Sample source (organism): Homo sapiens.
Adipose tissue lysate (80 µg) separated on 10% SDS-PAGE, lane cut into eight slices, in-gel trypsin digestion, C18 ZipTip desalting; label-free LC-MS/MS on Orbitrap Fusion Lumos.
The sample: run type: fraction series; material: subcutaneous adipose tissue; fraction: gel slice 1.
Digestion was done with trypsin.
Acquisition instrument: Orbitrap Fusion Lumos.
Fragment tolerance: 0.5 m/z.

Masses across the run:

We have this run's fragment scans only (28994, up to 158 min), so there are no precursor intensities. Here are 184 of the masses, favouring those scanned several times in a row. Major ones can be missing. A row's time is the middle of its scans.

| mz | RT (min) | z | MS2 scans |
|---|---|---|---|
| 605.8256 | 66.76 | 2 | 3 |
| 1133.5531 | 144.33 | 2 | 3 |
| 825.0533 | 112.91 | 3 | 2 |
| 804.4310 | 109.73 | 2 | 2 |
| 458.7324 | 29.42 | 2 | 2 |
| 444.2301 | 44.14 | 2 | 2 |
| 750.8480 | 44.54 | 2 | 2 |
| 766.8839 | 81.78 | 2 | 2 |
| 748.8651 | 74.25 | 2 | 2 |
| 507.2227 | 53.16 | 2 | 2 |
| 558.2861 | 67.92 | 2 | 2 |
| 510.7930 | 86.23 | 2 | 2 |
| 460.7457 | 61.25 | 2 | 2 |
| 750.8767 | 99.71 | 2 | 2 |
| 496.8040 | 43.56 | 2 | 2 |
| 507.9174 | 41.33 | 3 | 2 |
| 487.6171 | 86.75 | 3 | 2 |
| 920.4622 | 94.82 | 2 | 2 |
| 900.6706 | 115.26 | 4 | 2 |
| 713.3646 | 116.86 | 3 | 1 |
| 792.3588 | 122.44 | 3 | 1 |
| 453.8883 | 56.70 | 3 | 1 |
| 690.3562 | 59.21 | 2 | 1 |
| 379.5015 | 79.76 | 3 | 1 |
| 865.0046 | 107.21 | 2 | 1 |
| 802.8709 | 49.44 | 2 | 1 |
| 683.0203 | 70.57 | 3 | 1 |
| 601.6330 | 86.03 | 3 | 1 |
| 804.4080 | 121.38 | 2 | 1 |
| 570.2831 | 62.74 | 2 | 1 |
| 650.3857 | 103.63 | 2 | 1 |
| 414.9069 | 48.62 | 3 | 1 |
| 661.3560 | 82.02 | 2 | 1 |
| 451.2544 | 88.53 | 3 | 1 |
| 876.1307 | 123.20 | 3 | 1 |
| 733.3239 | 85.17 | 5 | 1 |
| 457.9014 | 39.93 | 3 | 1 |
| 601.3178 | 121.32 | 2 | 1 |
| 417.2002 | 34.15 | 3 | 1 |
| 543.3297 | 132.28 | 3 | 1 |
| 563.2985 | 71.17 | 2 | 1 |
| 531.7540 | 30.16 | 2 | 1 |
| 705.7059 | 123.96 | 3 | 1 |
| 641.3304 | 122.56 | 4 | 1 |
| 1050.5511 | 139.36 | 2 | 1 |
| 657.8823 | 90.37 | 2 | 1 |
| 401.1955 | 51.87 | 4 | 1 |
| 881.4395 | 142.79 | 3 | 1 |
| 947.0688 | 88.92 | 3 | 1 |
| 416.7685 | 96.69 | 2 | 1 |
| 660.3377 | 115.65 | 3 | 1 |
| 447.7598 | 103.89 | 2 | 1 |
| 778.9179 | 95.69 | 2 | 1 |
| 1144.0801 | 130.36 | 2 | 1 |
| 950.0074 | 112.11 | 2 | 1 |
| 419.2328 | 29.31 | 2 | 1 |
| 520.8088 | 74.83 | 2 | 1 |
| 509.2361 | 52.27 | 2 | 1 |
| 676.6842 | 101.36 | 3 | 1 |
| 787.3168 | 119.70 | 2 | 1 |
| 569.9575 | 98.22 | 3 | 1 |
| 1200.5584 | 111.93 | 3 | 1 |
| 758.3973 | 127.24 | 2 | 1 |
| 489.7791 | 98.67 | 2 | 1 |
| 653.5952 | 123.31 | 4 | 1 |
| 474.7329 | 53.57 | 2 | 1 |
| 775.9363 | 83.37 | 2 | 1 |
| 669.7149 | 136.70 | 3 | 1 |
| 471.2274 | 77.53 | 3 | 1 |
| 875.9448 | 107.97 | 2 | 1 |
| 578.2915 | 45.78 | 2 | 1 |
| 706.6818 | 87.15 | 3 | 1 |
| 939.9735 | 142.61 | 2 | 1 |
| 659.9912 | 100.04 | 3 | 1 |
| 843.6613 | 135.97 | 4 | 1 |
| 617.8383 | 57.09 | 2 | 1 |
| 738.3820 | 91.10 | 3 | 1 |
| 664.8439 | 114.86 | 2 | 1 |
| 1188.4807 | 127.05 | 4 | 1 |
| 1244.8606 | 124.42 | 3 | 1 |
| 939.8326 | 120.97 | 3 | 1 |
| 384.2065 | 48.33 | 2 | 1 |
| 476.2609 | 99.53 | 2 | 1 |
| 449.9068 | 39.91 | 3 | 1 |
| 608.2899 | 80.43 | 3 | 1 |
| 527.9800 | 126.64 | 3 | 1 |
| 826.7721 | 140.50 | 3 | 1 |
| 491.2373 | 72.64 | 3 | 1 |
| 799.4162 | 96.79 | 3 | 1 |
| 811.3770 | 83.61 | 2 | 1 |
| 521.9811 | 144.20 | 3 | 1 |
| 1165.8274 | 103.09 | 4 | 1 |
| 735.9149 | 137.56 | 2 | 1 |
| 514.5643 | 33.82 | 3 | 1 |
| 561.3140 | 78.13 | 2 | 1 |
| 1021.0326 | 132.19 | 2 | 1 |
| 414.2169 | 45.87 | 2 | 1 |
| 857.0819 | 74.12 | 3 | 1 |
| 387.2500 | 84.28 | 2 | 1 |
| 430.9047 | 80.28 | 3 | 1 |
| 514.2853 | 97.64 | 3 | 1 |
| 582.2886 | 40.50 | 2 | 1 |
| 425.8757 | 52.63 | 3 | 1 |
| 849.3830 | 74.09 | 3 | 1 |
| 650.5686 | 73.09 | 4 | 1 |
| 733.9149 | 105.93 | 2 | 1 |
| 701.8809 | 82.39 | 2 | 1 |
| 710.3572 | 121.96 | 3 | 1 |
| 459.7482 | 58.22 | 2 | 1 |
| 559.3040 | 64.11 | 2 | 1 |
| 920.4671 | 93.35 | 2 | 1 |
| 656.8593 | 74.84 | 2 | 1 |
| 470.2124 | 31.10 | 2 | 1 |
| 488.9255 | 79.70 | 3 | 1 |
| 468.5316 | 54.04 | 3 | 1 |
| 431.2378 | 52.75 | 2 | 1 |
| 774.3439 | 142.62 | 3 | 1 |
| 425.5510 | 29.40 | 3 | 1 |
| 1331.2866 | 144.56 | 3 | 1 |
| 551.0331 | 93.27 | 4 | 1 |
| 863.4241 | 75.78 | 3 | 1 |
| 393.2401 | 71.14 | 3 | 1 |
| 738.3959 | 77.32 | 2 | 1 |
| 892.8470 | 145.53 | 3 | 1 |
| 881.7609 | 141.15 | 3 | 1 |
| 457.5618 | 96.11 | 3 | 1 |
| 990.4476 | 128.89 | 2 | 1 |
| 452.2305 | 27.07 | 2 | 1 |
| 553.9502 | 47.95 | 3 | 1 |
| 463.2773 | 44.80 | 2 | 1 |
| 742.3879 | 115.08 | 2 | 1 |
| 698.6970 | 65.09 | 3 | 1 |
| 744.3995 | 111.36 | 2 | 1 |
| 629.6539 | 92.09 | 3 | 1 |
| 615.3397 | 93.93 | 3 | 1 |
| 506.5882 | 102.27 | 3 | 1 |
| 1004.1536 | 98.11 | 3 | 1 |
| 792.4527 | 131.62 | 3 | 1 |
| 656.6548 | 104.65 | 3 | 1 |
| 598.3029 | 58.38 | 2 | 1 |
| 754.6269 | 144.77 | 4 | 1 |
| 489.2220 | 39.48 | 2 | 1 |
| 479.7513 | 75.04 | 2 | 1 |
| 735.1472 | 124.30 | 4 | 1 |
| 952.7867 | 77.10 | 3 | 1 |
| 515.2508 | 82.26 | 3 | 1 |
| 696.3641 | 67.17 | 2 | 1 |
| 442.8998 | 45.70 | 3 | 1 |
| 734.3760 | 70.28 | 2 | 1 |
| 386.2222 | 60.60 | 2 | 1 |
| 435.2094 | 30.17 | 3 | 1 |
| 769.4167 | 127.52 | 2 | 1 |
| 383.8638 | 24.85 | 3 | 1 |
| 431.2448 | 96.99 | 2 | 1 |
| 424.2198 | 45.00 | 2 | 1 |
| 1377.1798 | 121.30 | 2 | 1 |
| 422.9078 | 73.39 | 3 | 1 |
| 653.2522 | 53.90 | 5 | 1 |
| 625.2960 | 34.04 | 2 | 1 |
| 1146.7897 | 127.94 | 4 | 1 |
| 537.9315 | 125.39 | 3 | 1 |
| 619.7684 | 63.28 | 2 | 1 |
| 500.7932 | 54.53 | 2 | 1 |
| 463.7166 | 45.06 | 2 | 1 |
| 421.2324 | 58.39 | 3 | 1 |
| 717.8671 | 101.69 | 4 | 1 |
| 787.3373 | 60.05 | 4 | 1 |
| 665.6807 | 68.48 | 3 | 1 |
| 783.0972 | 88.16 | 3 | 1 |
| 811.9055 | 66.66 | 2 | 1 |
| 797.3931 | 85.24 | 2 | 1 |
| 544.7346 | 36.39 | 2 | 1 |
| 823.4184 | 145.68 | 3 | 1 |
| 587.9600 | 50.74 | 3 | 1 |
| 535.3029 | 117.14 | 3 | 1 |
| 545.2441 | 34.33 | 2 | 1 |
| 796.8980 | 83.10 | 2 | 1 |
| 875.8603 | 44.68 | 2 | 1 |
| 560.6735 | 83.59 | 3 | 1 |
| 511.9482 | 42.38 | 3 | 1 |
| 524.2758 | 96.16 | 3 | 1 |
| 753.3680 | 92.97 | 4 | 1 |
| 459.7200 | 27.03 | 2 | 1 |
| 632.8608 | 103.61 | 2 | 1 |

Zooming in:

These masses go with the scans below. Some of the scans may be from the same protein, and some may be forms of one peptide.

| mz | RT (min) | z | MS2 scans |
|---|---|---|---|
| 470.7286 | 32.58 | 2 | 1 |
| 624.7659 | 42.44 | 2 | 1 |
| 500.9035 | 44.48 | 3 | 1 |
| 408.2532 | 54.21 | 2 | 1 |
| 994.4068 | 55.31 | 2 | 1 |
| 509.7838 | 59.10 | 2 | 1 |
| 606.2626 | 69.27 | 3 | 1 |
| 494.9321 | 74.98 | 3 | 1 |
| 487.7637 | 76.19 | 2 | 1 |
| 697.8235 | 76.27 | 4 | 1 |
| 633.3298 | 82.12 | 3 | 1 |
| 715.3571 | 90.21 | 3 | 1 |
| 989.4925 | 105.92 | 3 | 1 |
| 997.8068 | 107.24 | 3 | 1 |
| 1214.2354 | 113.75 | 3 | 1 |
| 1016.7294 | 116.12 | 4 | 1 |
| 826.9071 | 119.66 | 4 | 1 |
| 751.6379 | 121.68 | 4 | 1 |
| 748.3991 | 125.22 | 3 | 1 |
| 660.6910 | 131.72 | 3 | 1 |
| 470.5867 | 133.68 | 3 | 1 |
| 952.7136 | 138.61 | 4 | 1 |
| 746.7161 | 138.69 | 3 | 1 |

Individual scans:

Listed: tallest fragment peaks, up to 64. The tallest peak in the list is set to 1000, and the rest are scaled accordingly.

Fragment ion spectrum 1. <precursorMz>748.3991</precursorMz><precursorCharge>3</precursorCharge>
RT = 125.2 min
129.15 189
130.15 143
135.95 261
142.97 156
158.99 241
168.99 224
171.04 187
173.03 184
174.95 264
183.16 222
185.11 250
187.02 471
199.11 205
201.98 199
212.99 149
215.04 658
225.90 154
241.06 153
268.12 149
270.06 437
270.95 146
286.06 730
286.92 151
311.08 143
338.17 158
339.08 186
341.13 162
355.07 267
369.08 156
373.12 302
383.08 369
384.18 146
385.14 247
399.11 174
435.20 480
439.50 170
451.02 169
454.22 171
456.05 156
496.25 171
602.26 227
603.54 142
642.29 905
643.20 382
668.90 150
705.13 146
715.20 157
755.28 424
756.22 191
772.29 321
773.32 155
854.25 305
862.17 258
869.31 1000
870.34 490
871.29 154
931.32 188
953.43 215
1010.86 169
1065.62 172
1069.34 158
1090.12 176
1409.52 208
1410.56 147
Possible identities:
  ENM[+15.9949]IDKDVELSVVLPGDIIK, almost certain
Assigned peaks: 869.31 -> b_16-18(2+), 642.29 -> y_6, 187.02 -> y_3(2+), 755.28 -> y_7, 643.20 -> y_6 13C, 854.25 -> y_8, 373.12 -> y_3, 355.07 -> y_3-18, 862.17 -> b_7, 602.26 -> b_10(2+), 953.43 -> y_9, 756.22 -> y_7 13C, 225.90 -> b_2-18

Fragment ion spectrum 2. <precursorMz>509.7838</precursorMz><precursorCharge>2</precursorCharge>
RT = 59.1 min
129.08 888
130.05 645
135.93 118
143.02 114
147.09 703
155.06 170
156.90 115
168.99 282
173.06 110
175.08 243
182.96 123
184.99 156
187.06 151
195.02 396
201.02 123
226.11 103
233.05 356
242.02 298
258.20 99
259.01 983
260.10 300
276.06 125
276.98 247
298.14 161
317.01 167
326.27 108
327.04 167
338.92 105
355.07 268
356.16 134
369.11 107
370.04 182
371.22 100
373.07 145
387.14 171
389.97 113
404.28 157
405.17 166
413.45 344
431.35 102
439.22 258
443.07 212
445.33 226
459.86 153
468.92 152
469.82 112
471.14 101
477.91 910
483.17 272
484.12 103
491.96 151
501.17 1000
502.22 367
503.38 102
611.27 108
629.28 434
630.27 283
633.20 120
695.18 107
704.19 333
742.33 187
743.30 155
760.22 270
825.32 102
Possible identities:
  [+42.0106]-SM[+15.9949]LKPSGLK, almost certain
Assigned peaks: 501.17 -> y_5, 259.01 -> b_2-18, 129.08 -> y_1-18, 147.09 -> y_1, 629.28 -> y_6, 502.22 -> y_5 13C, 260.10 -> y_2, 483.17 -> y_5-18, 276.98 -> b_2, 445.33 -> y_8(2+), 742.33 -> y_7, 387.14 -> y_4-17, 317.01 -> y_3, 404.28 -> y_4, 389.97 -> b_3, 611.27 -> y_6-18, 484.12 -> y_5-18 13C

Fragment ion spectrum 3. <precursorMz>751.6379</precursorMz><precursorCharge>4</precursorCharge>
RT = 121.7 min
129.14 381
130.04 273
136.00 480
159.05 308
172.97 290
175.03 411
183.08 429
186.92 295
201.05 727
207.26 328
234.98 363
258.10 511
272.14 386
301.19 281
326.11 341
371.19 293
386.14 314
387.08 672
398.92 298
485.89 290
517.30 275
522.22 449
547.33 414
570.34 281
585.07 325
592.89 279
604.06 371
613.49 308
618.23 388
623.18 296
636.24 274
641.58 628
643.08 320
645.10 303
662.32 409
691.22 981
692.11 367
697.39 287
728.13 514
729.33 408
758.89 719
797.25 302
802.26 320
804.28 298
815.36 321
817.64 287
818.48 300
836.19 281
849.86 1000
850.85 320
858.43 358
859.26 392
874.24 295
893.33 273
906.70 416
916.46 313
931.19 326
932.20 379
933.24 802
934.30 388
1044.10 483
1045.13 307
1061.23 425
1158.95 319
Possible identities:
  RLESNKPAGDVDM[+15.9949]SLSLLQEISSLQEK, almost certain
Assigned peaks: 691.22 -> y_6, 933.24 -> y_8, 758.89 -> b_14(2+), 641.58 -> b_12(2+), 728.13 -> b_6, 1061.23 -> y_9, 859.26 -> b_16(2+), 934.30 -> y_8 13C, 604.06 -> y_5, 692.11 -> y_6 13C, 815.36 -> b_15(2+), 804.28 -> y_7, 398.92 -> b_3, 371.19 -> a_3, 485.89 -> b_4, 517.30 -> y_4

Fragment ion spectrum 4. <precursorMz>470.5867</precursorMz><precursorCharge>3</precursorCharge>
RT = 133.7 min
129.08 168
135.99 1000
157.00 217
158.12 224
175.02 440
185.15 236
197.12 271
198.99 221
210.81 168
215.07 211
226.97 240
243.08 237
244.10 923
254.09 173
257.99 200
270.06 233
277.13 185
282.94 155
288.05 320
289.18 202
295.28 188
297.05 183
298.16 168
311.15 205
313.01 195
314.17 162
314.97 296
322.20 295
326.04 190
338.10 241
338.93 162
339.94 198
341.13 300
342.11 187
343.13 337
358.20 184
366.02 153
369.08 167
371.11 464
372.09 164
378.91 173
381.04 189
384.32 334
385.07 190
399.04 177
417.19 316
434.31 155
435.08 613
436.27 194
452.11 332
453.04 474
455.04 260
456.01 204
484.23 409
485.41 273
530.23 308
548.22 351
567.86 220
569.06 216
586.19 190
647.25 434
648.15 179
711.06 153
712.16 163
Possible identities:
  NEASALLYLLM[+15.9949]R, almost certain
Assigned peaks: 135.99 -> Imm-Y, 244.10 -> b_2, 435.08 -> y_3, 175.02 -> y_1, 548.22 -> y_4, 417.19 -> y_3-18, 530.23 -> y_4-18, 314.97 -> b_3, 322.20 -> y_2, 226.97 -> b_2-17, 157.00 -> y_1-18, 436.27 -> y_3 13C, 586.19 -> b_6, 385.07 -> b_4-17, 297.05 -> b_3-18

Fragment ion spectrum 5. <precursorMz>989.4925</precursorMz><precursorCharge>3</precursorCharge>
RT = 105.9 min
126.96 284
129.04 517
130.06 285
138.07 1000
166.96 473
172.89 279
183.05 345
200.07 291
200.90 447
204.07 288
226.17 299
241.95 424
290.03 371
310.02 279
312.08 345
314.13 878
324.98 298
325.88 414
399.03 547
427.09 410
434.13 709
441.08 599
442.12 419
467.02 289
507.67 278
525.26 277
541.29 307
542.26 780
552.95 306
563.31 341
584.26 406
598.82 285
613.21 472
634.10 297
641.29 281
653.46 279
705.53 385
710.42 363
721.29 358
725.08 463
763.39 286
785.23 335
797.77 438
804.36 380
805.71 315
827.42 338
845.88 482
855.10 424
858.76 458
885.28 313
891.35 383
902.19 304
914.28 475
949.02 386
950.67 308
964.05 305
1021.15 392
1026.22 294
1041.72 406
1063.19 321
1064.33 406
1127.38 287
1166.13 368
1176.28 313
Possible identities:
  TPDIDVPKENITSDSLLTASM[+15.9949]ASESTVK isolated at M+1, highly likely
Assigned peaks: 314.13 -> b_3, 542.26 -> b_5, 434.13 -> y_4, 129.04 -> y_1-18, 427.09 -> b_4, 721.29 -> y_7, 563.31 -> y_5, 1026.22 -> y_10, 1127.38 -> y_11, 763.39 -> b_14(2+), 641.29 -> b_6, 653.46 -> b_12-18(2+)

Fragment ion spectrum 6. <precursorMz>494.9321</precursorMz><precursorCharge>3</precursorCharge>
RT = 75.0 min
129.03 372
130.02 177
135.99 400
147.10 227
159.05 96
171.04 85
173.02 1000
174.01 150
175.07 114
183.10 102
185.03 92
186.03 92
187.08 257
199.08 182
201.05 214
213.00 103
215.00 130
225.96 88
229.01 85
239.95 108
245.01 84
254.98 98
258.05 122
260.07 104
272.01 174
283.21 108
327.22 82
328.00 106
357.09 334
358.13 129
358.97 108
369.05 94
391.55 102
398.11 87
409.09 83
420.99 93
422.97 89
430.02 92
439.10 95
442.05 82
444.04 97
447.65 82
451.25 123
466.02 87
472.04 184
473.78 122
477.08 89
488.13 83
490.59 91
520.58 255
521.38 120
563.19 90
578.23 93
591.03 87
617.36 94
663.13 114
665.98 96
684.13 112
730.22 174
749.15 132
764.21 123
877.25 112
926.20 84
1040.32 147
Possible identities:
  SLGANPDDLKDPIK, almost certain
Assigned peaks: 173.02 -> a_2, 129.03 -> y_1-18, 357.09 -> y_3, 520.58 -> y_9(2+), 147.10 -> y_1, 201.05 -> b_2, 472.04 -> y_4 or y_8(2+), 1040.32 -> y_9, 258.05 -> b_3, 239.95 -> b_3-18, 328.00 -> b_7(2+), 260.07 -> y_2, 183.10 -> b_2-18, 442.05 -> b_9(2+)

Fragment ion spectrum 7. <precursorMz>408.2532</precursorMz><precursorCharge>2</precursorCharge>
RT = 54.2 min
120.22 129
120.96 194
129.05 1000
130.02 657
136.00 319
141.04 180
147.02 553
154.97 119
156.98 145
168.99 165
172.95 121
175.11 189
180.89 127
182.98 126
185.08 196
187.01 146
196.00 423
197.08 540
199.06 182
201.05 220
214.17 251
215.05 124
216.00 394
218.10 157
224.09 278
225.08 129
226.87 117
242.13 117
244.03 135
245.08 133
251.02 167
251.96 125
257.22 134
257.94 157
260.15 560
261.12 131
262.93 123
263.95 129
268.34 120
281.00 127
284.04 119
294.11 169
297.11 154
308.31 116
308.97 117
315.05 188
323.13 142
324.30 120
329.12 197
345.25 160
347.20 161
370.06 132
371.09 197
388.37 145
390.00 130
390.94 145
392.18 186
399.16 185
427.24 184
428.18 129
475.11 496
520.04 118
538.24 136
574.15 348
Possible identities:
  QLVSQLK, almost certain
Assigned peaks: 129.05 -> y_1-18, 260.15 -> y_2, 147.02 -> y_1, 475.11 -> y_4, 574.15 -> y_5, 224.09 -> b_2-18, 214.17 -> a_2, 399.16 -> prec-18(2+), 323.13 -> b_3-18, 242.13 -> b_2

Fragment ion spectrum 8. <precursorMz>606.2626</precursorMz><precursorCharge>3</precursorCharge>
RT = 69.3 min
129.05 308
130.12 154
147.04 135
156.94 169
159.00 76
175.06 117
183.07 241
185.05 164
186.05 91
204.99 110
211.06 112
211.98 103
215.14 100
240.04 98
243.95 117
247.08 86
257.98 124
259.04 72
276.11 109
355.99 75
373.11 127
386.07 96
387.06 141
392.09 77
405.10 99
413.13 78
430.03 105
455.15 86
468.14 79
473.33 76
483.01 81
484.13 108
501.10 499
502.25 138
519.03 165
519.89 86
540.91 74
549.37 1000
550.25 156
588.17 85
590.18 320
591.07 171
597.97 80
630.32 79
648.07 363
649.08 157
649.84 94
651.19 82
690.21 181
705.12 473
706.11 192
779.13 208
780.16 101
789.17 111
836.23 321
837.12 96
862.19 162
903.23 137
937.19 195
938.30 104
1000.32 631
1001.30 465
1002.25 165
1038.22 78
Possible identities:
  KQEDFMTTMDANEEK, almost certain
Assigned peaks: 501.10 -> b_4, 705.12 -> y_6, 648.07 -> b_5, 836.23 -> y_7 or b_14(2+), 590.18 -> y_5, 129.05 -> b_2(2+), 779.13 -> b_6, 937.19 -> y_8, 706.11 -> y_6 13C, 519.03 -> y_4, 862.19 -> b_7-18, 649.08 -> b_5 13C, 387.06 -> y_3-18, 502.25 -> b_4 13C, 147.04 -> y_1, 257.98 -> y_2-18, 276.11 -> y_2, 938.30 -> y_8 13C, 780.16 -> b_6 13C, 405.10 -> y_3, 386.07 -> b_3, 483.01 -> b_4-18, 1038.22 -> y_9

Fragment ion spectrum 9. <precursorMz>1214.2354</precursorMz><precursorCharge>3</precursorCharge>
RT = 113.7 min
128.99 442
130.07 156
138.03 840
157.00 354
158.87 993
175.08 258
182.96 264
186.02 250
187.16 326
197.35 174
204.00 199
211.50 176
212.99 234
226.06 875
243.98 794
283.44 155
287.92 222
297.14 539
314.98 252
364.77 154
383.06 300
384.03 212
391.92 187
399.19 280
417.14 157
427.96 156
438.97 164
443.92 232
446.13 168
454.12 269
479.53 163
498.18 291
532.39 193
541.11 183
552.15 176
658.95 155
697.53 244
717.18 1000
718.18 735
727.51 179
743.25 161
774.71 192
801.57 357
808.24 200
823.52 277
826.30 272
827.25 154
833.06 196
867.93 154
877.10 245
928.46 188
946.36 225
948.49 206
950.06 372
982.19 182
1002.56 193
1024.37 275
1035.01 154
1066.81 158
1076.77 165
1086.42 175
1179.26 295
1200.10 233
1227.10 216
Possible identities:
  SVGVGDDPVGESLENPQPQAPLGM[+15.9949]M[+15.9949]TGLDHYIER, highly likely
Assigned peaks: 717.18 -> y_5, 158.87 -> a_2, 226.06 -> b_3-18, 243.98 -> b_3, 157.00 -> y_1-18, 187.16 -> b_2, 399.19 -> y_3-18, 826.30 -> b_9, 175.08 -> y_1, 808.24 -> b_9-18, 833.06 -> y_14(2+), 1002.56 -> y_8, 928.46 -> y_7-17, 552.15 -> y_9(2+), 1086.42 -> y_9-17, 417.14 -> y_3, 827.25 -> b_9 13C

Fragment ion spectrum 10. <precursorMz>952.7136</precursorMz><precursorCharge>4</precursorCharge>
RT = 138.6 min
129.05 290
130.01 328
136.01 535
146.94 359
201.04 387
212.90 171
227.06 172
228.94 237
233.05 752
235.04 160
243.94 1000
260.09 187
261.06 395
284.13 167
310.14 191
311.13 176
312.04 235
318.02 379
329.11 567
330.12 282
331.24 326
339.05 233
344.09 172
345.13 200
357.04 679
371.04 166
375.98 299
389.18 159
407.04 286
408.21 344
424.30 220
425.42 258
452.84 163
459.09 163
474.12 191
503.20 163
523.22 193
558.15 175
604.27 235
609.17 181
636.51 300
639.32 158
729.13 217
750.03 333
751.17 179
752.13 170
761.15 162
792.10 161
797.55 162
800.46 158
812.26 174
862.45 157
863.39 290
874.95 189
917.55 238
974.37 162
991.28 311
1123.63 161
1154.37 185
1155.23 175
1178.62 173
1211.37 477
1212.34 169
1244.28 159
Possible identities:
  AGDILSGDQDKEQKDPYFVETPYGYQLDLDFLK, almost certain
Assigned peaks: 243.94 -> b_3, 357.04 -> b_4, 136.01 -> Imm-Y, 1211.37 -> y_10, 318.02 -> y_5(2+), 146.94 -> y_1, 750.03 -> y_6, 991.28 -> y_8, 863.39 -> y_7, 129.05 -> b_2 or y_1-18, 407.04 -> y_3, 339.05 -> b_4-18, 729.13 -> b_8, 260.09 -> y_2, 1154.37 -> y_9, 751.17 -> y_6 13C, 1212.34 -> y_10 13C, 974.37 -> y_16(2+) or y_8-17, 389.18 -> y_3-18

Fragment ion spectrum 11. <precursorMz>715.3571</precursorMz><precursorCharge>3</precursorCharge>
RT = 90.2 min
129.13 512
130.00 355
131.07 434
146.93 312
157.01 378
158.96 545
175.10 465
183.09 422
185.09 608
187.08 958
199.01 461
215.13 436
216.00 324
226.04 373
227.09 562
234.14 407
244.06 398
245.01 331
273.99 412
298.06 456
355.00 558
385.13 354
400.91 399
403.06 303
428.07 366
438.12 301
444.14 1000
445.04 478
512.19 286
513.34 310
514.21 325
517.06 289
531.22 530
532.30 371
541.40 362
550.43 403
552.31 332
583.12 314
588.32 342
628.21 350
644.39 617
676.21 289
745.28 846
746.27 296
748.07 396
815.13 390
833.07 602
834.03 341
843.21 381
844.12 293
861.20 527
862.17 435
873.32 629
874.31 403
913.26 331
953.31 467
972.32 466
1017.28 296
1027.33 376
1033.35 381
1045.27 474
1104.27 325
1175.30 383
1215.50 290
Possible identities:
  EAERDM[+15.9949]LPSPEQTLSPLSK, almost certain
Assigned peaks: 444.14 -> y_4, 745.28 -> y_7, 873.32 -> y_8, 644.39 -> y_6, 531.22 -> y_5, 861.20 -> b_7, 1045.27 -> b_9, 972.32 -> y_17(2+), 234.14 -> y_2, 874.31 -> y_8 13C, 550.43 -> y_10(2+), 748.07 -> b_6, 843.21 -> b_7-18, 583.12 -> b_5-18, 146.93 -> y_1, 746.27 -> y_7 13C, 1017.28 -> a_9

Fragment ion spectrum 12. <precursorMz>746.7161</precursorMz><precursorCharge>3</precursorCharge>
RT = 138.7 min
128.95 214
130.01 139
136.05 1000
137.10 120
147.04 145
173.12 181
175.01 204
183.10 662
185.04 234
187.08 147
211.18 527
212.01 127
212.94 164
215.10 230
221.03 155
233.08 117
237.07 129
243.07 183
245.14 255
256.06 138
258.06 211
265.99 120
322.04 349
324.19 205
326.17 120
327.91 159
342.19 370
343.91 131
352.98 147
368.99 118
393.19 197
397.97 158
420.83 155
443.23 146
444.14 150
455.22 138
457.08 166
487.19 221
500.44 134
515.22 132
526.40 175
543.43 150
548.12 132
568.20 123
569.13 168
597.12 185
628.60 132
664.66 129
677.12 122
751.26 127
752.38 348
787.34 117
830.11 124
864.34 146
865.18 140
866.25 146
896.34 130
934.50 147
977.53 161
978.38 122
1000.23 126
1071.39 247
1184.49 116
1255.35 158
Possible identities: no confident match

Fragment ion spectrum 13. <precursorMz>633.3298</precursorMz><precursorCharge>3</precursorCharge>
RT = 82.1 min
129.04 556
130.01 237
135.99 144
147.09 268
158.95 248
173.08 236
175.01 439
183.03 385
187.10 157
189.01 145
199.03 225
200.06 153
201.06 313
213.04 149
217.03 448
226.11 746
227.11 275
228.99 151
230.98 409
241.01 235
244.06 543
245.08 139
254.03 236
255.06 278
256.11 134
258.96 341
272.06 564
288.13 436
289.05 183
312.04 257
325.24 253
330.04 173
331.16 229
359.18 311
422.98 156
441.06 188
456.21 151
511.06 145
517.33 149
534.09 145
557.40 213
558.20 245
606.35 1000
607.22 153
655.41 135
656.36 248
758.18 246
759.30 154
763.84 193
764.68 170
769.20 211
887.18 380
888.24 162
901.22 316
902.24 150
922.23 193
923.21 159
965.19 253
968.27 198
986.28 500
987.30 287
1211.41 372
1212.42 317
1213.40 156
Possible identities:
  EELSEVPKVEAENISPK, almost certain
Assigned peaks: 606.35 -> y_11(2+) or b_11(2+), 226.11 -> y_2-18, 129.04 -> y_1-18, 244.06 -> y_2, 986.28 -> y_9, 230.98 -> a_2, 887.18 -> y_8, 1211.41 -> y_11 or b_11, 258.96 -> b_2, 987.30 -> y_9 13C, 147.09 -> y_1, 758.18 -> y_7, 558.20 -> y_5, 331.16 -> y_3, 763.84 -> y_14(2+), 441.06 -> b_4-18, 888.24 -> y_8 13C, 759.30 -> y_7 13C

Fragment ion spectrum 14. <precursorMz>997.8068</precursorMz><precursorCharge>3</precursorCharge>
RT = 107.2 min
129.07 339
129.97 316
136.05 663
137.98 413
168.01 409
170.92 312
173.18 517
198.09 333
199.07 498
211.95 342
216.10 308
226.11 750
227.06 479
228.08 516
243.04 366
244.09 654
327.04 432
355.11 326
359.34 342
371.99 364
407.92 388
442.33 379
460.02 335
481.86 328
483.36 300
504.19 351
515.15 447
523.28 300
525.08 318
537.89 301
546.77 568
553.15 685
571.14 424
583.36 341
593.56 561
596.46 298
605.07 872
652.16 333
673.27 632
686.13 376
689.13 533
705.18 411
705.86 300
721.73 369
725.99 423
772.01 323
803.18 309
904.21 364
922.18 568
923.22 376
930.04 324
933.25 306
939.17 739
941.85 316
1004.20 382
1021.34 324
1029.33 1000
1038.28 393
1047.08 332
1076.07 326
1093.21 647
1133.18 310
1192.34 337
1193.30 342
Possible identities:
  SLGPNQENVVQNEIIVYPENTEDNM[+15.9949]K isolated at M+1, highly likely
Assigned peaks: 939.17 -> b_9, 136.05 -> Imm-Y, 1093.21 -> y_9, 725.99 -> b_7, 705.18 -> b_13(2+), 1038.28 -> b_10, 407.92 -> y_3, 652.16 -> y_5, 1076.07 -> y_18(2+), 355.11 -> b_4, 1133.18 -> y_19(2+)

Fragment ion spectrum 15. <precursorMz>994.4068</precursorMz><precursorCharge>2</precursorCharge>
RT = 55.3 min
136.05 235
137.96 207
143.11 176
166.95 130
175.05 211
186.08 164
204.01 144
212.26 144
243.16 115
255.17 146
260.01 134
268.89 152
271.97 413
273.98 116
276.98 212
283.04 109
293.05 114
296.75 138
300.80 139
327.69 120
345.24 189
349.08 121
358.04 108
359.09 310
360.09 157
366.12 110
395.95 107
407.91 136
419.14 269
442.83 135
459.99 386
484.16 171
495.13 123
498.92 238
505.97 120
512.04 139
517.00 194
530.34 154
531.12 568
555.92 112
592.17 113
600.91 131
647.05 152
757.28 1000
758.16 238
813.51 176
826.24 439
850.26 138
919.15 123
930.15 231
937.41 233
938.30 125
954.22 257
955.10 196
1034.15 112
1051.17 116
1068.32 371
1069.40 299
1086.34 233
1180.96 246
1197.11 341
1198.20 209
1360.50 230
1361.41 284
Possible identities:
  [+42.0106]-M[+15.9949]M[+15.9949]TDTQDGPSESSQIMR, highly likely
Assigned peaks: 826.24 -> y_15(2+), 419.14 -> y_3, 954.22 -> b_8, 937.41 -> y_8, 175.05 -> y_1, 955.10 -> b_8 13C, 850.26 -> y_7, 938.30 -> y_8 13C, 1051.17 -> b_9

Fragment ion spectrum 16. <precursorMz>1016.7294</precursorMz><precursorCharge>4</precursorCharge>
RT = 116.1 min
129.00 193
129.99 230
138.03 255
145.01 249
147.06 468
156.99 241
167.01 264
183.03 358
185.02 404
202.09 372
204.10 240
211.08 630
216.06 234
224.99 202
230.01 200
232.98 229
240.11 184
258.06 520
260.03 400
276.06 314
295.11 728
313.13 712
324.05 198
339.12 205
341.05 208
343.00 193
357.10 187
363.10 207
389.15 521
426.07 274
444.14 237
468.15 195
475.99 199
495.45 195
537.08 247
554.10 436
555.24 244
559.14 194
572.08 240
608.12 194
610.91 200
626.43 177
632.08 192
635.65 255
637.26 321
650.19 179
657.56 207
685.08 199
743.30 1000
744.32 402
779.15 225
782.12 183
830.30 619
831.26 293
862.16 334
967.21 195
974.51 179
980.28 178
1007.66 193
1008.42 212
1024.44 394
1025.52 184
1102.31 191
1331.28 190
Possible identities: no peptide assigned

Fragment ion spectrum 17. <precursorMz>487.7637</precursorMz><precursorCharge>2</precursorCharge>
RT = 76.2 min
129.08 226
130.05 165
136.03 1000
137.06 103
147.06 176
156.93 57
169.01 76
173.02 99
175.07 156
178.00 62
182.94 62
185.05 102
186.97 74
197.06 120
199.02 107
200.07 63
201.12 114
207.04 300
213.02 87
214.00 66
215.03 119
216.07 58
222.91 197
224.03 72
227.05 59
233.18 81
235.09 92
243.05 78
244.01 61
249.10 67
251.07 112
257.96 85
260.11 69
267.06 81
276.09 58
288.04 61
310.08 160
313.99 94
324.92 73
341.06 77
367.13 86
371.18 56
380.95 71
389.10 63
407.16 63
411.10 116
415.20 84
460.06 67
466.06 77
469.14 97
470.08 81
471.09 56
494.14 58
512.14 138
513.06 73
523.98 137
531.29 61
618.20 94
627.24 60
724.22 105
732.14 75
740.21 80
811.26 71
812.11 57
Possible identities:
  YSSLLTYK, almost certain
Assigned peaks: 129.08 -> y_1-18, 222.91 -> a_2, 147.06 -> y_1, 310.08 -> y_2 or a_3, 523.98 -> y_4, 411.10 -> y_3, 251.07 -> b_2, 724.22 -> y_6, 233.18 -> b_2-18

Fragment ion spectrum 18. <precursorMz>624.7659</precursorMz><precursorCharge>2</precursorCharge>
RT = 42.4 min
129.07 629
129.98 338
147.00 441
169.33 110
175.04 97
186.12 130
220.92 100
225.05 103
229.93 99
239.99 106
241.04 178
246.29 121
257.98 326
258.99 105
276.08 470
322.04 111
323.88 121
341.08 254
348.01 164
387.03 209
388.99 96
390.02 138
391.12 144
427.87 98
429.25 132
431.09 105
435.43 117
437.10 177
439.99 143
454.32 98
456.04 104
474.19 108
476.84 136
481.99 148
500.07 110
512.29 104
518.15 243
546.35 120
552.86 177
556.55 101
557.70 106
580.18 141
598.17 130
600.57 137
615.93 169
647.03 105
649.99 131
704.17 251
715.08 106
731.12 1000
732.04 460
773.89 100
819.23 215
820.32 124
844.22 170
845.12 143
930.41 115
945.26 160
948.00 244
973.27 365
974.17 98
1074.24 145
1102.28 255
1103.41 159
Possible identities:
  AGGDEDGEELEK, almost certain
Assigned peaks: 731.12 -> b_8, 129.07 -> b_2 or y_1-18, 276.08 -> y_2, 732.04 -> b_8 13C, 147.00 -> y_1, 973.27 -> b_10, 257.98 -> y_2-18, 1102.28 -> b_11, 704.17 -> y_6, 518.15 -> y_4, 819.23 -> y_7, 615.93 -> prec-18(2+), 945.26 -> a_10, 1103.41 -> b_11 13C, 820.32 -> y_7 13C, 974.17 -> b_10 13C, 388.99 -> y_3

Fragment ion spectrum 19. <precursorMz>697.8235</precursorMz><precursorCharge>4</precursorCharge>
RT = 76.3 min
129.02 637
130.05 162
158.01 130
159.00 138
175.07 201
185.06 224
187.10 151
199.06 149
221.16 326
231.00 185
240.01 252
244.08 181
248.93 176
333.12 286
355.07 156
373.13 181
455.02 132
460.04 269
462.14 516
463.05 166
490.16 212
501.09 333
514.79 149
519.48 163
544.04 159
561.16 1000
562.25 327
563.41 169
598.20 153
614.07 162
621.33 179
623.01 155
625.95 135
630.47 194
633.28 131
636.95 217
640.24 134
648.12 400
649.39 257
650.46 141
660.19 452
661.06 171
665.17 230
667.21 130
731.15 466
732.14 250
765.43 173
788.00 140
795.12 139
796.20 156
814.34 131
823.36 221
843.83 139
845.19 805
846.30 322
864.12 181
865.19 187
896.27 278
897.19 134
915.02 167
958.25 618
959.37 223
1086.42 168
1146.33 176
Compared with scan 8, the neutral mass is about 971.50 Da heavier. Recurring here: scan 8's b_2(2+), b_4 and b_5.
Possible identities:
  KQEDFM[+15.9949]TTM[+15.9949]DANEEKINAVVETGR, almost certain
Assigned peaks: 561.16 -> y_5, 845.19 -> y_8, 129.02 -> b_2(2+), 958.25 -> y_9, 462.14 -> y_4, 731.15 -> y_7, 660.19 -> y_6, 648.12 -> b_5, 501.09 -> b_4, 562.25 -> y_5 13C, 846.30 -> y_8 13C, 333.12 -> y_3, 896.27 -> b_7 or y_16(2+), 240.01 -> b_2-17, 732.14 -> y_7 13C, 959.37 -> y_9 13C, 175.07 -> y_1, 765.43 -> y_14(2+), 661.06 -> y_6 13C, 1086.42 -> y_10, 463.05 -> y_4 13C, 795.12 -> b_6

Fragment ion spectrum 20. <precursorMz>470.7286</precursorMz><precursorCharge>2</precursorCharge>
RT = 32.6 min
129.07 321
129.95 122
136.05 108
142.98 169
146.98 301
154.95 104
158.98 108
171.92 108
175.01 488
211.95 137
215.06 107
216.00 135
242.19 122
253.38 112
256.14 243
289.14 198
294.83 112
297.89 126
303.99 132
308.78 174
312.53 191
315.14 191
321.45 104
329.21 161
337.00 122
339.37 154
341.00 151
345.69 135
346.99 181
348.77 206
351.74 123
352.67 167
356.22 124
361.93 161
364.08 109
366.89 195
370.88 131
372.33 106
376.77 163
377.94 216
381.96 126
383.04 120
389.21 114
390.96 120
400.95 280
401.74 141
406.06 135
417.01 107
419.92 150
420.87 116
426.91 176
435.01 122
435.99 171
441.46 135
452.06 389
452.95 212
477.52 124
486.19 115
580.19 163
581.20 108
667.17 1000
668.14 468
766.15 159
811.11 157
Possible identities:
  SSVSQYNR, almost certain
Assigned peaks: 667.17 -> y_5, 175.01 -> y_1 or b_2, 668.14 -> y_5 13C, 452.06 -> y_3, 146.98 -> a_2, 256.14 -> b_3-18, 289.14 -> y_2, 580.19 -> y_4, 766.15 -> b_7 or y_6, 136.05 -> Imm-Y

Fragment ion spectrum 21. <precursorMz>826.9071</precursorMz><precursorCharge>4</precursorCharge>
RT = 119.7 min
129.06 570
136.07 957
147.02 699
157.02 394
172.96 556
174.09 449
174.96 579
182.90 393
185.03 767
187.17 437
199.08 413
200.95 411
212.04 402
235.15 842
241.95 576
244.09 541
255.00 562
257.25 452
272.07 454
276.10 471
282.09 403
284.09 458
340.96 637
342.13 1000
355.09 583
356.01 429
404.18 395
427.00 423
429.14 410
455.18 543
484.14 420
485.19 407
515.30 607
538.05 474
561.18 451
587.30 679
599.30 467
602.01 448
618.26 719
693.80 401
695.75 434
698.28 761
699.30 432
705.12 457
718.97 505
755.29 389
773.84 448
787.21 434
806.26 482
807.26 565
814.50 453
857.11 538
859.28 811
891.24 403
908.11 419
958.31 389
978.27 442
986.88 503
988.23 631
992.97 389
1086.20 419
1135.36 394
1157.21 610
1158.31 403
Possible identities:
  RGIQYLQEQGM[+15.9949]LGTTPEDIAQFLHQEER isolated at M+1, highly likely
Assigned peaks: 136.07 -> Imm-Y, 859.28 -> b_7, 698.28 -> y_5, 618.26 -> b_5, 587.30 -> b_10(2+), 1157.21 -> y_9, 174.96 -> y_1, 129.06 -> a_1, 455.18 -> b_4, 857.11 -> y_14(2+), 561.18 -> y_4, 699.30 -> y_5 13C, 1086.20 -> y_8, 1158.31 -> y_9 13C, 157.02 -> y_1-18, 958.31 -> y_7

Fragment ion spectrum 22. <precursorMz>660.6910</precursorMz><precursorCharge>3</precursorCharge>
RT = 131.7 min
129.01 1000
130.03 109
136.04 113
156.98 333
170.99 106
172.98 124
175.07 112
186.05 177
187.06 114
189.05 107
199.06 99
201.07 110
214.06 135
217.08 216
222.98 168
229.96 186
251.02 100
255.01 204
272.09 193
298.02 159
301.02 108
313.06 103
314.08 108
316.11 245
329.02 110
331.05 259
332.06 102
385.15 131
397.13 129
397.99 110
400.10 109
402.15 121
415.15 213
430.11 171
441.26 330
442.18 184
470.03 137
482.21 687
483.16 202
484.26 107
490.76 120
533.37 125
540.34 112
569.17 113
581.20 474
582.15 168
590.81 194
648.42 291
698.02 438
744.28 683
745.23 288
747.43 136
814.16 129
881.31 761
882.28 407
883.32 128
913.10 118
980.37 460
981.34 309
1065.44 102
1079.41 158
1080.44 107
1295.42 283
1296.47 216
Possible identities:
  GVTDNVVDTVVHYVPLPR, almost certain
Assigned peaks: 129.01 -> a_2, 881.31 -> y_7, 482.21 -> y_4, 744.28 -> y_6, 581.20 -> y_5, 980.37 -> y_8, 698.02 -> y_12(2+), 882.28 -> y_7 13C, 156.98 -> b_2, 441.26 -> y_7(2+), 981.34 -> y_8 13C, 648.42 -> y_11(2+), 745.23 -> y_6 13C, 1295.42 -> y_11, 1296.47 -> y_11 13C, 255.01 -> y_2-17, 483.16 -> y_4 13C, 590.81 -> y_10(2+), 272.09 -> y_2, 229.96 -> a_3, 582.15 -> y_5 13C, 1079.41 -> y_9, 470.03 -> b_5-17, 747.43 -> y_13(2+), 385.15 -> y_3, 490.76 -> y_8(2+), 136.04 -> Imm-Y, 175.07 -> y_1, 540.34 -> y_9(2+), 1080.44 -> y_9 13C

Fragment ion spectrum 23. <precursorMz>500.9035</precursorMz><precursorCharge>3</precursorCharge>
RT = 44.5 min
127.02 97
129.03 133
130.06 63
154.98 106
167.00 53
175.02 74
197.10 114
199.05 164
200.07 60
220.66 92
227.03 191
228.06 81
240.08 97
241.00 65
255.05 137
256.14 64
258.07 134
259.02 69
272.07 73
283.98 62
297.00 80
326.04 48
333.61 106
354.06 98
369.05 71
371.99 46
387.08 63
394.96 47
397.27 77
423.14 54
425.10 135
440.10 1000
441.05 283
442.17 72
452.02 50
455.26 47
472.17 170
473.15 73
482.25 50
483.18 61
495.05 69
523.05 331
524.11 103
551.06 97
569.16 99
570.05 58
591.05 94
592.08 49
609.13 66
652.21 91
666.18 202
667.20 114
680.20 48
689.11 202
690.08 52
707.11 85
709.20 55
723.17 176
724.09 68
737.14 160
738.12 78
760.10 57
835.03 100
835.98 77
Possible identities:
  RAS[+79.9663]GAPSAGPEPAPR, highly likely
Assigned peaks: 440.10 -> y_4, 523.05 -> b_5, 666.18 -> y_6, 689.11 -> b_7-18, 723.17 -> y_7, 737.14 -> b_9-98, 255.05 -> y_2-17, 425.10 -> b_5-98, 129.03 -> a_1, 667.20 -> y_6 13C, 333.61 -> y_6(2+), 524.11 -> b_5 13C, 569.16 -> y_5, 354.06 -> b_4-98 or b_7(2+), 551.06 -> y_5-18, 220.66 -> y_4(2+), 707.11 -> b_7, 297.00 -> b_3-98, 738.12 -> b_9-98 13C, 175.02 -> y_1, 272.07 -> y_2, 369.05 -> b_9-98(2+), 724.09 -> y_7 13C, 609.13 -> b_7-98, 482.25 -> b_11-98(2+), 452.02 -> b_4, 326.04 -> y_3-17, 680.20 -> b_8-98, 394.96 -> b_3

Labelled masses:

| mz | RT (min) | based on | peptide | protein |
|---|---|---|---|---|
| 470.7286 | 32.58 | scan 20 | SSVSQYNR | DOCK11 |
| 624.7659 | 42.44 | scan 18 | AGGDEDGEELEK | KIF16B |
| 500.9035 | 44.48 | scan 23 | RAS[+79.9663]GAPSAGPEPAPR | PLIN1 |
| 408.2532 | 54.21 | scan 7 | QLVSQLK | KANK1 |
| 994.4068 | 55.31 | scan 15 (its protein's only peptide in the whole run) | [+42.0106]-M[+15.9949]M[+15.9949]TDTQDGPSESSQIMR | OTOF (rests on one peptide) |
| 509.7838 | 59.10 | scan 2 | [+42.0106]-SM[+15.9949]LKPSGLK | CLIP1 |
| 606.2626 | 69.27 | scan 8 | KQEDFMTTMDANEEK | SPTBN1 |
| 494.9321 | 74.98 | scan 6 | SLGANPDDLKDPIK | KIF16B |
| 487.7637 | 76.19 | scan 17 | YSSLLTYK | ABCA6 |
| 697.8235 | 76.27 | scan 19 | KQEDFM[+15.9949]TTM[+15.9949]DANEEKINAVVETGR | SPTBN1 |
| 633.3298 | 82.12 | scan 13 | EELSEVPKVEAENISPK | COBLL1 |
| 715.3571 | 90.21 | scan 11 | EAERDM[+15.9949]LPSPEQTLSPLSK | COBLL1 |
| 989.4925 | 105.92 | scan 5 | TPDIDVPKENITSDSLLTASM[+15.9949]ASESTVK isolated at M+1 | WDR44 |
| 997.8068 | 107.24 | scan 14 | SLGPNQENVVQNEIIVYPENTEDNM[+15.9949]K isolated at M+1 | COBLL1 |
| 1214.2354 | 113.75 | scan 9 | SVGVGDDPVGESLENPQPQAPLGM[+15.9949]M[+15.9949]TGLDHYIER | KANK1 |
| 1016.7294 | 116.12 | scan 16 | unlabelled | - |
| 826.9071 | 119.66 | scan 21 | RGIQYLQEQGM[+15.9949]LGTTPEDIAQFLHQEER isolated at M+1 | ARFGEF1 |
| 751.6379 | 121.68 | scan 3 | RLESNKPAGDVDM[+15.9949]SLSLLQEISSLQEK | CLIP1 |
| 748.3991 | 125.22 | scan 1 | ENM[+15.9949]IDKDVELSVVLPGDIIK | COBLL1 |
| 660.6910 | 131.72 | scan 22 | GVTDNVVDTVVHYVPLPR | PLIN1 |
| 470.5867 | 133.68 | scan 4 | NEASALLYLLM[+15.9949]R | DOCK11 |
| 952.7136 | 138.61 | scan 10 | AGDILSGDQDKEQKDPYFVETPYGYQLDLDFLK | KANK1 |
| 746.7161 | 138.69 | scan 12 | unlabelled | - |

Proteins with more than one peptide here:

- Scans 1, 11, 13 and 14: 4 peptides of Cordon-bleu protein-like 1 (COBLL1, Q53SF7). These scans cover residues 51-70, 424-440, 511-536 and 903-921 of its 1128 residues.
- Scans 2 and 3: 2 peptides of CAP-Gly domain-containing linker protein 1 (CLIP1, P30622). These scans cover residues 2-10 and 532-558 of its 1438 residues.
- Scans 4 and 20: 2 peptides of Dedicator of cytokinesis protein 11 (DOCK11, Q5JSL3). These scans cover residues 1266-1273 and 1499-1510 of its 2073 residues.
- Scans 6 and 18: 2 peptides of Kinesin-like protein KIF16B (KIF16B, Q96L93). These scans cover residues 809-820 and 1172-1185 of its 1317 residues.
- Scans 7, 9 and 10: 3 peptides of KN motif and ankyrin repeat domain-containing protein 1 (KANK1, Q14678). These scans cover residues 15-47, 300-306 and 796-829 of its 1352 residues.
- Scans 8 and 19: 2 peptides of Spectrin beta chain, non-erythrocytic 1 (SPTBN1, Q01082). These scans cover residues 1210-1233 of its 2364 residues.
- Scans 22 and 23: 2 peptides of Perilipin-1 (PLIN1, O60240). These scans cover residues 389-406 and 434-448 of its 522 residues.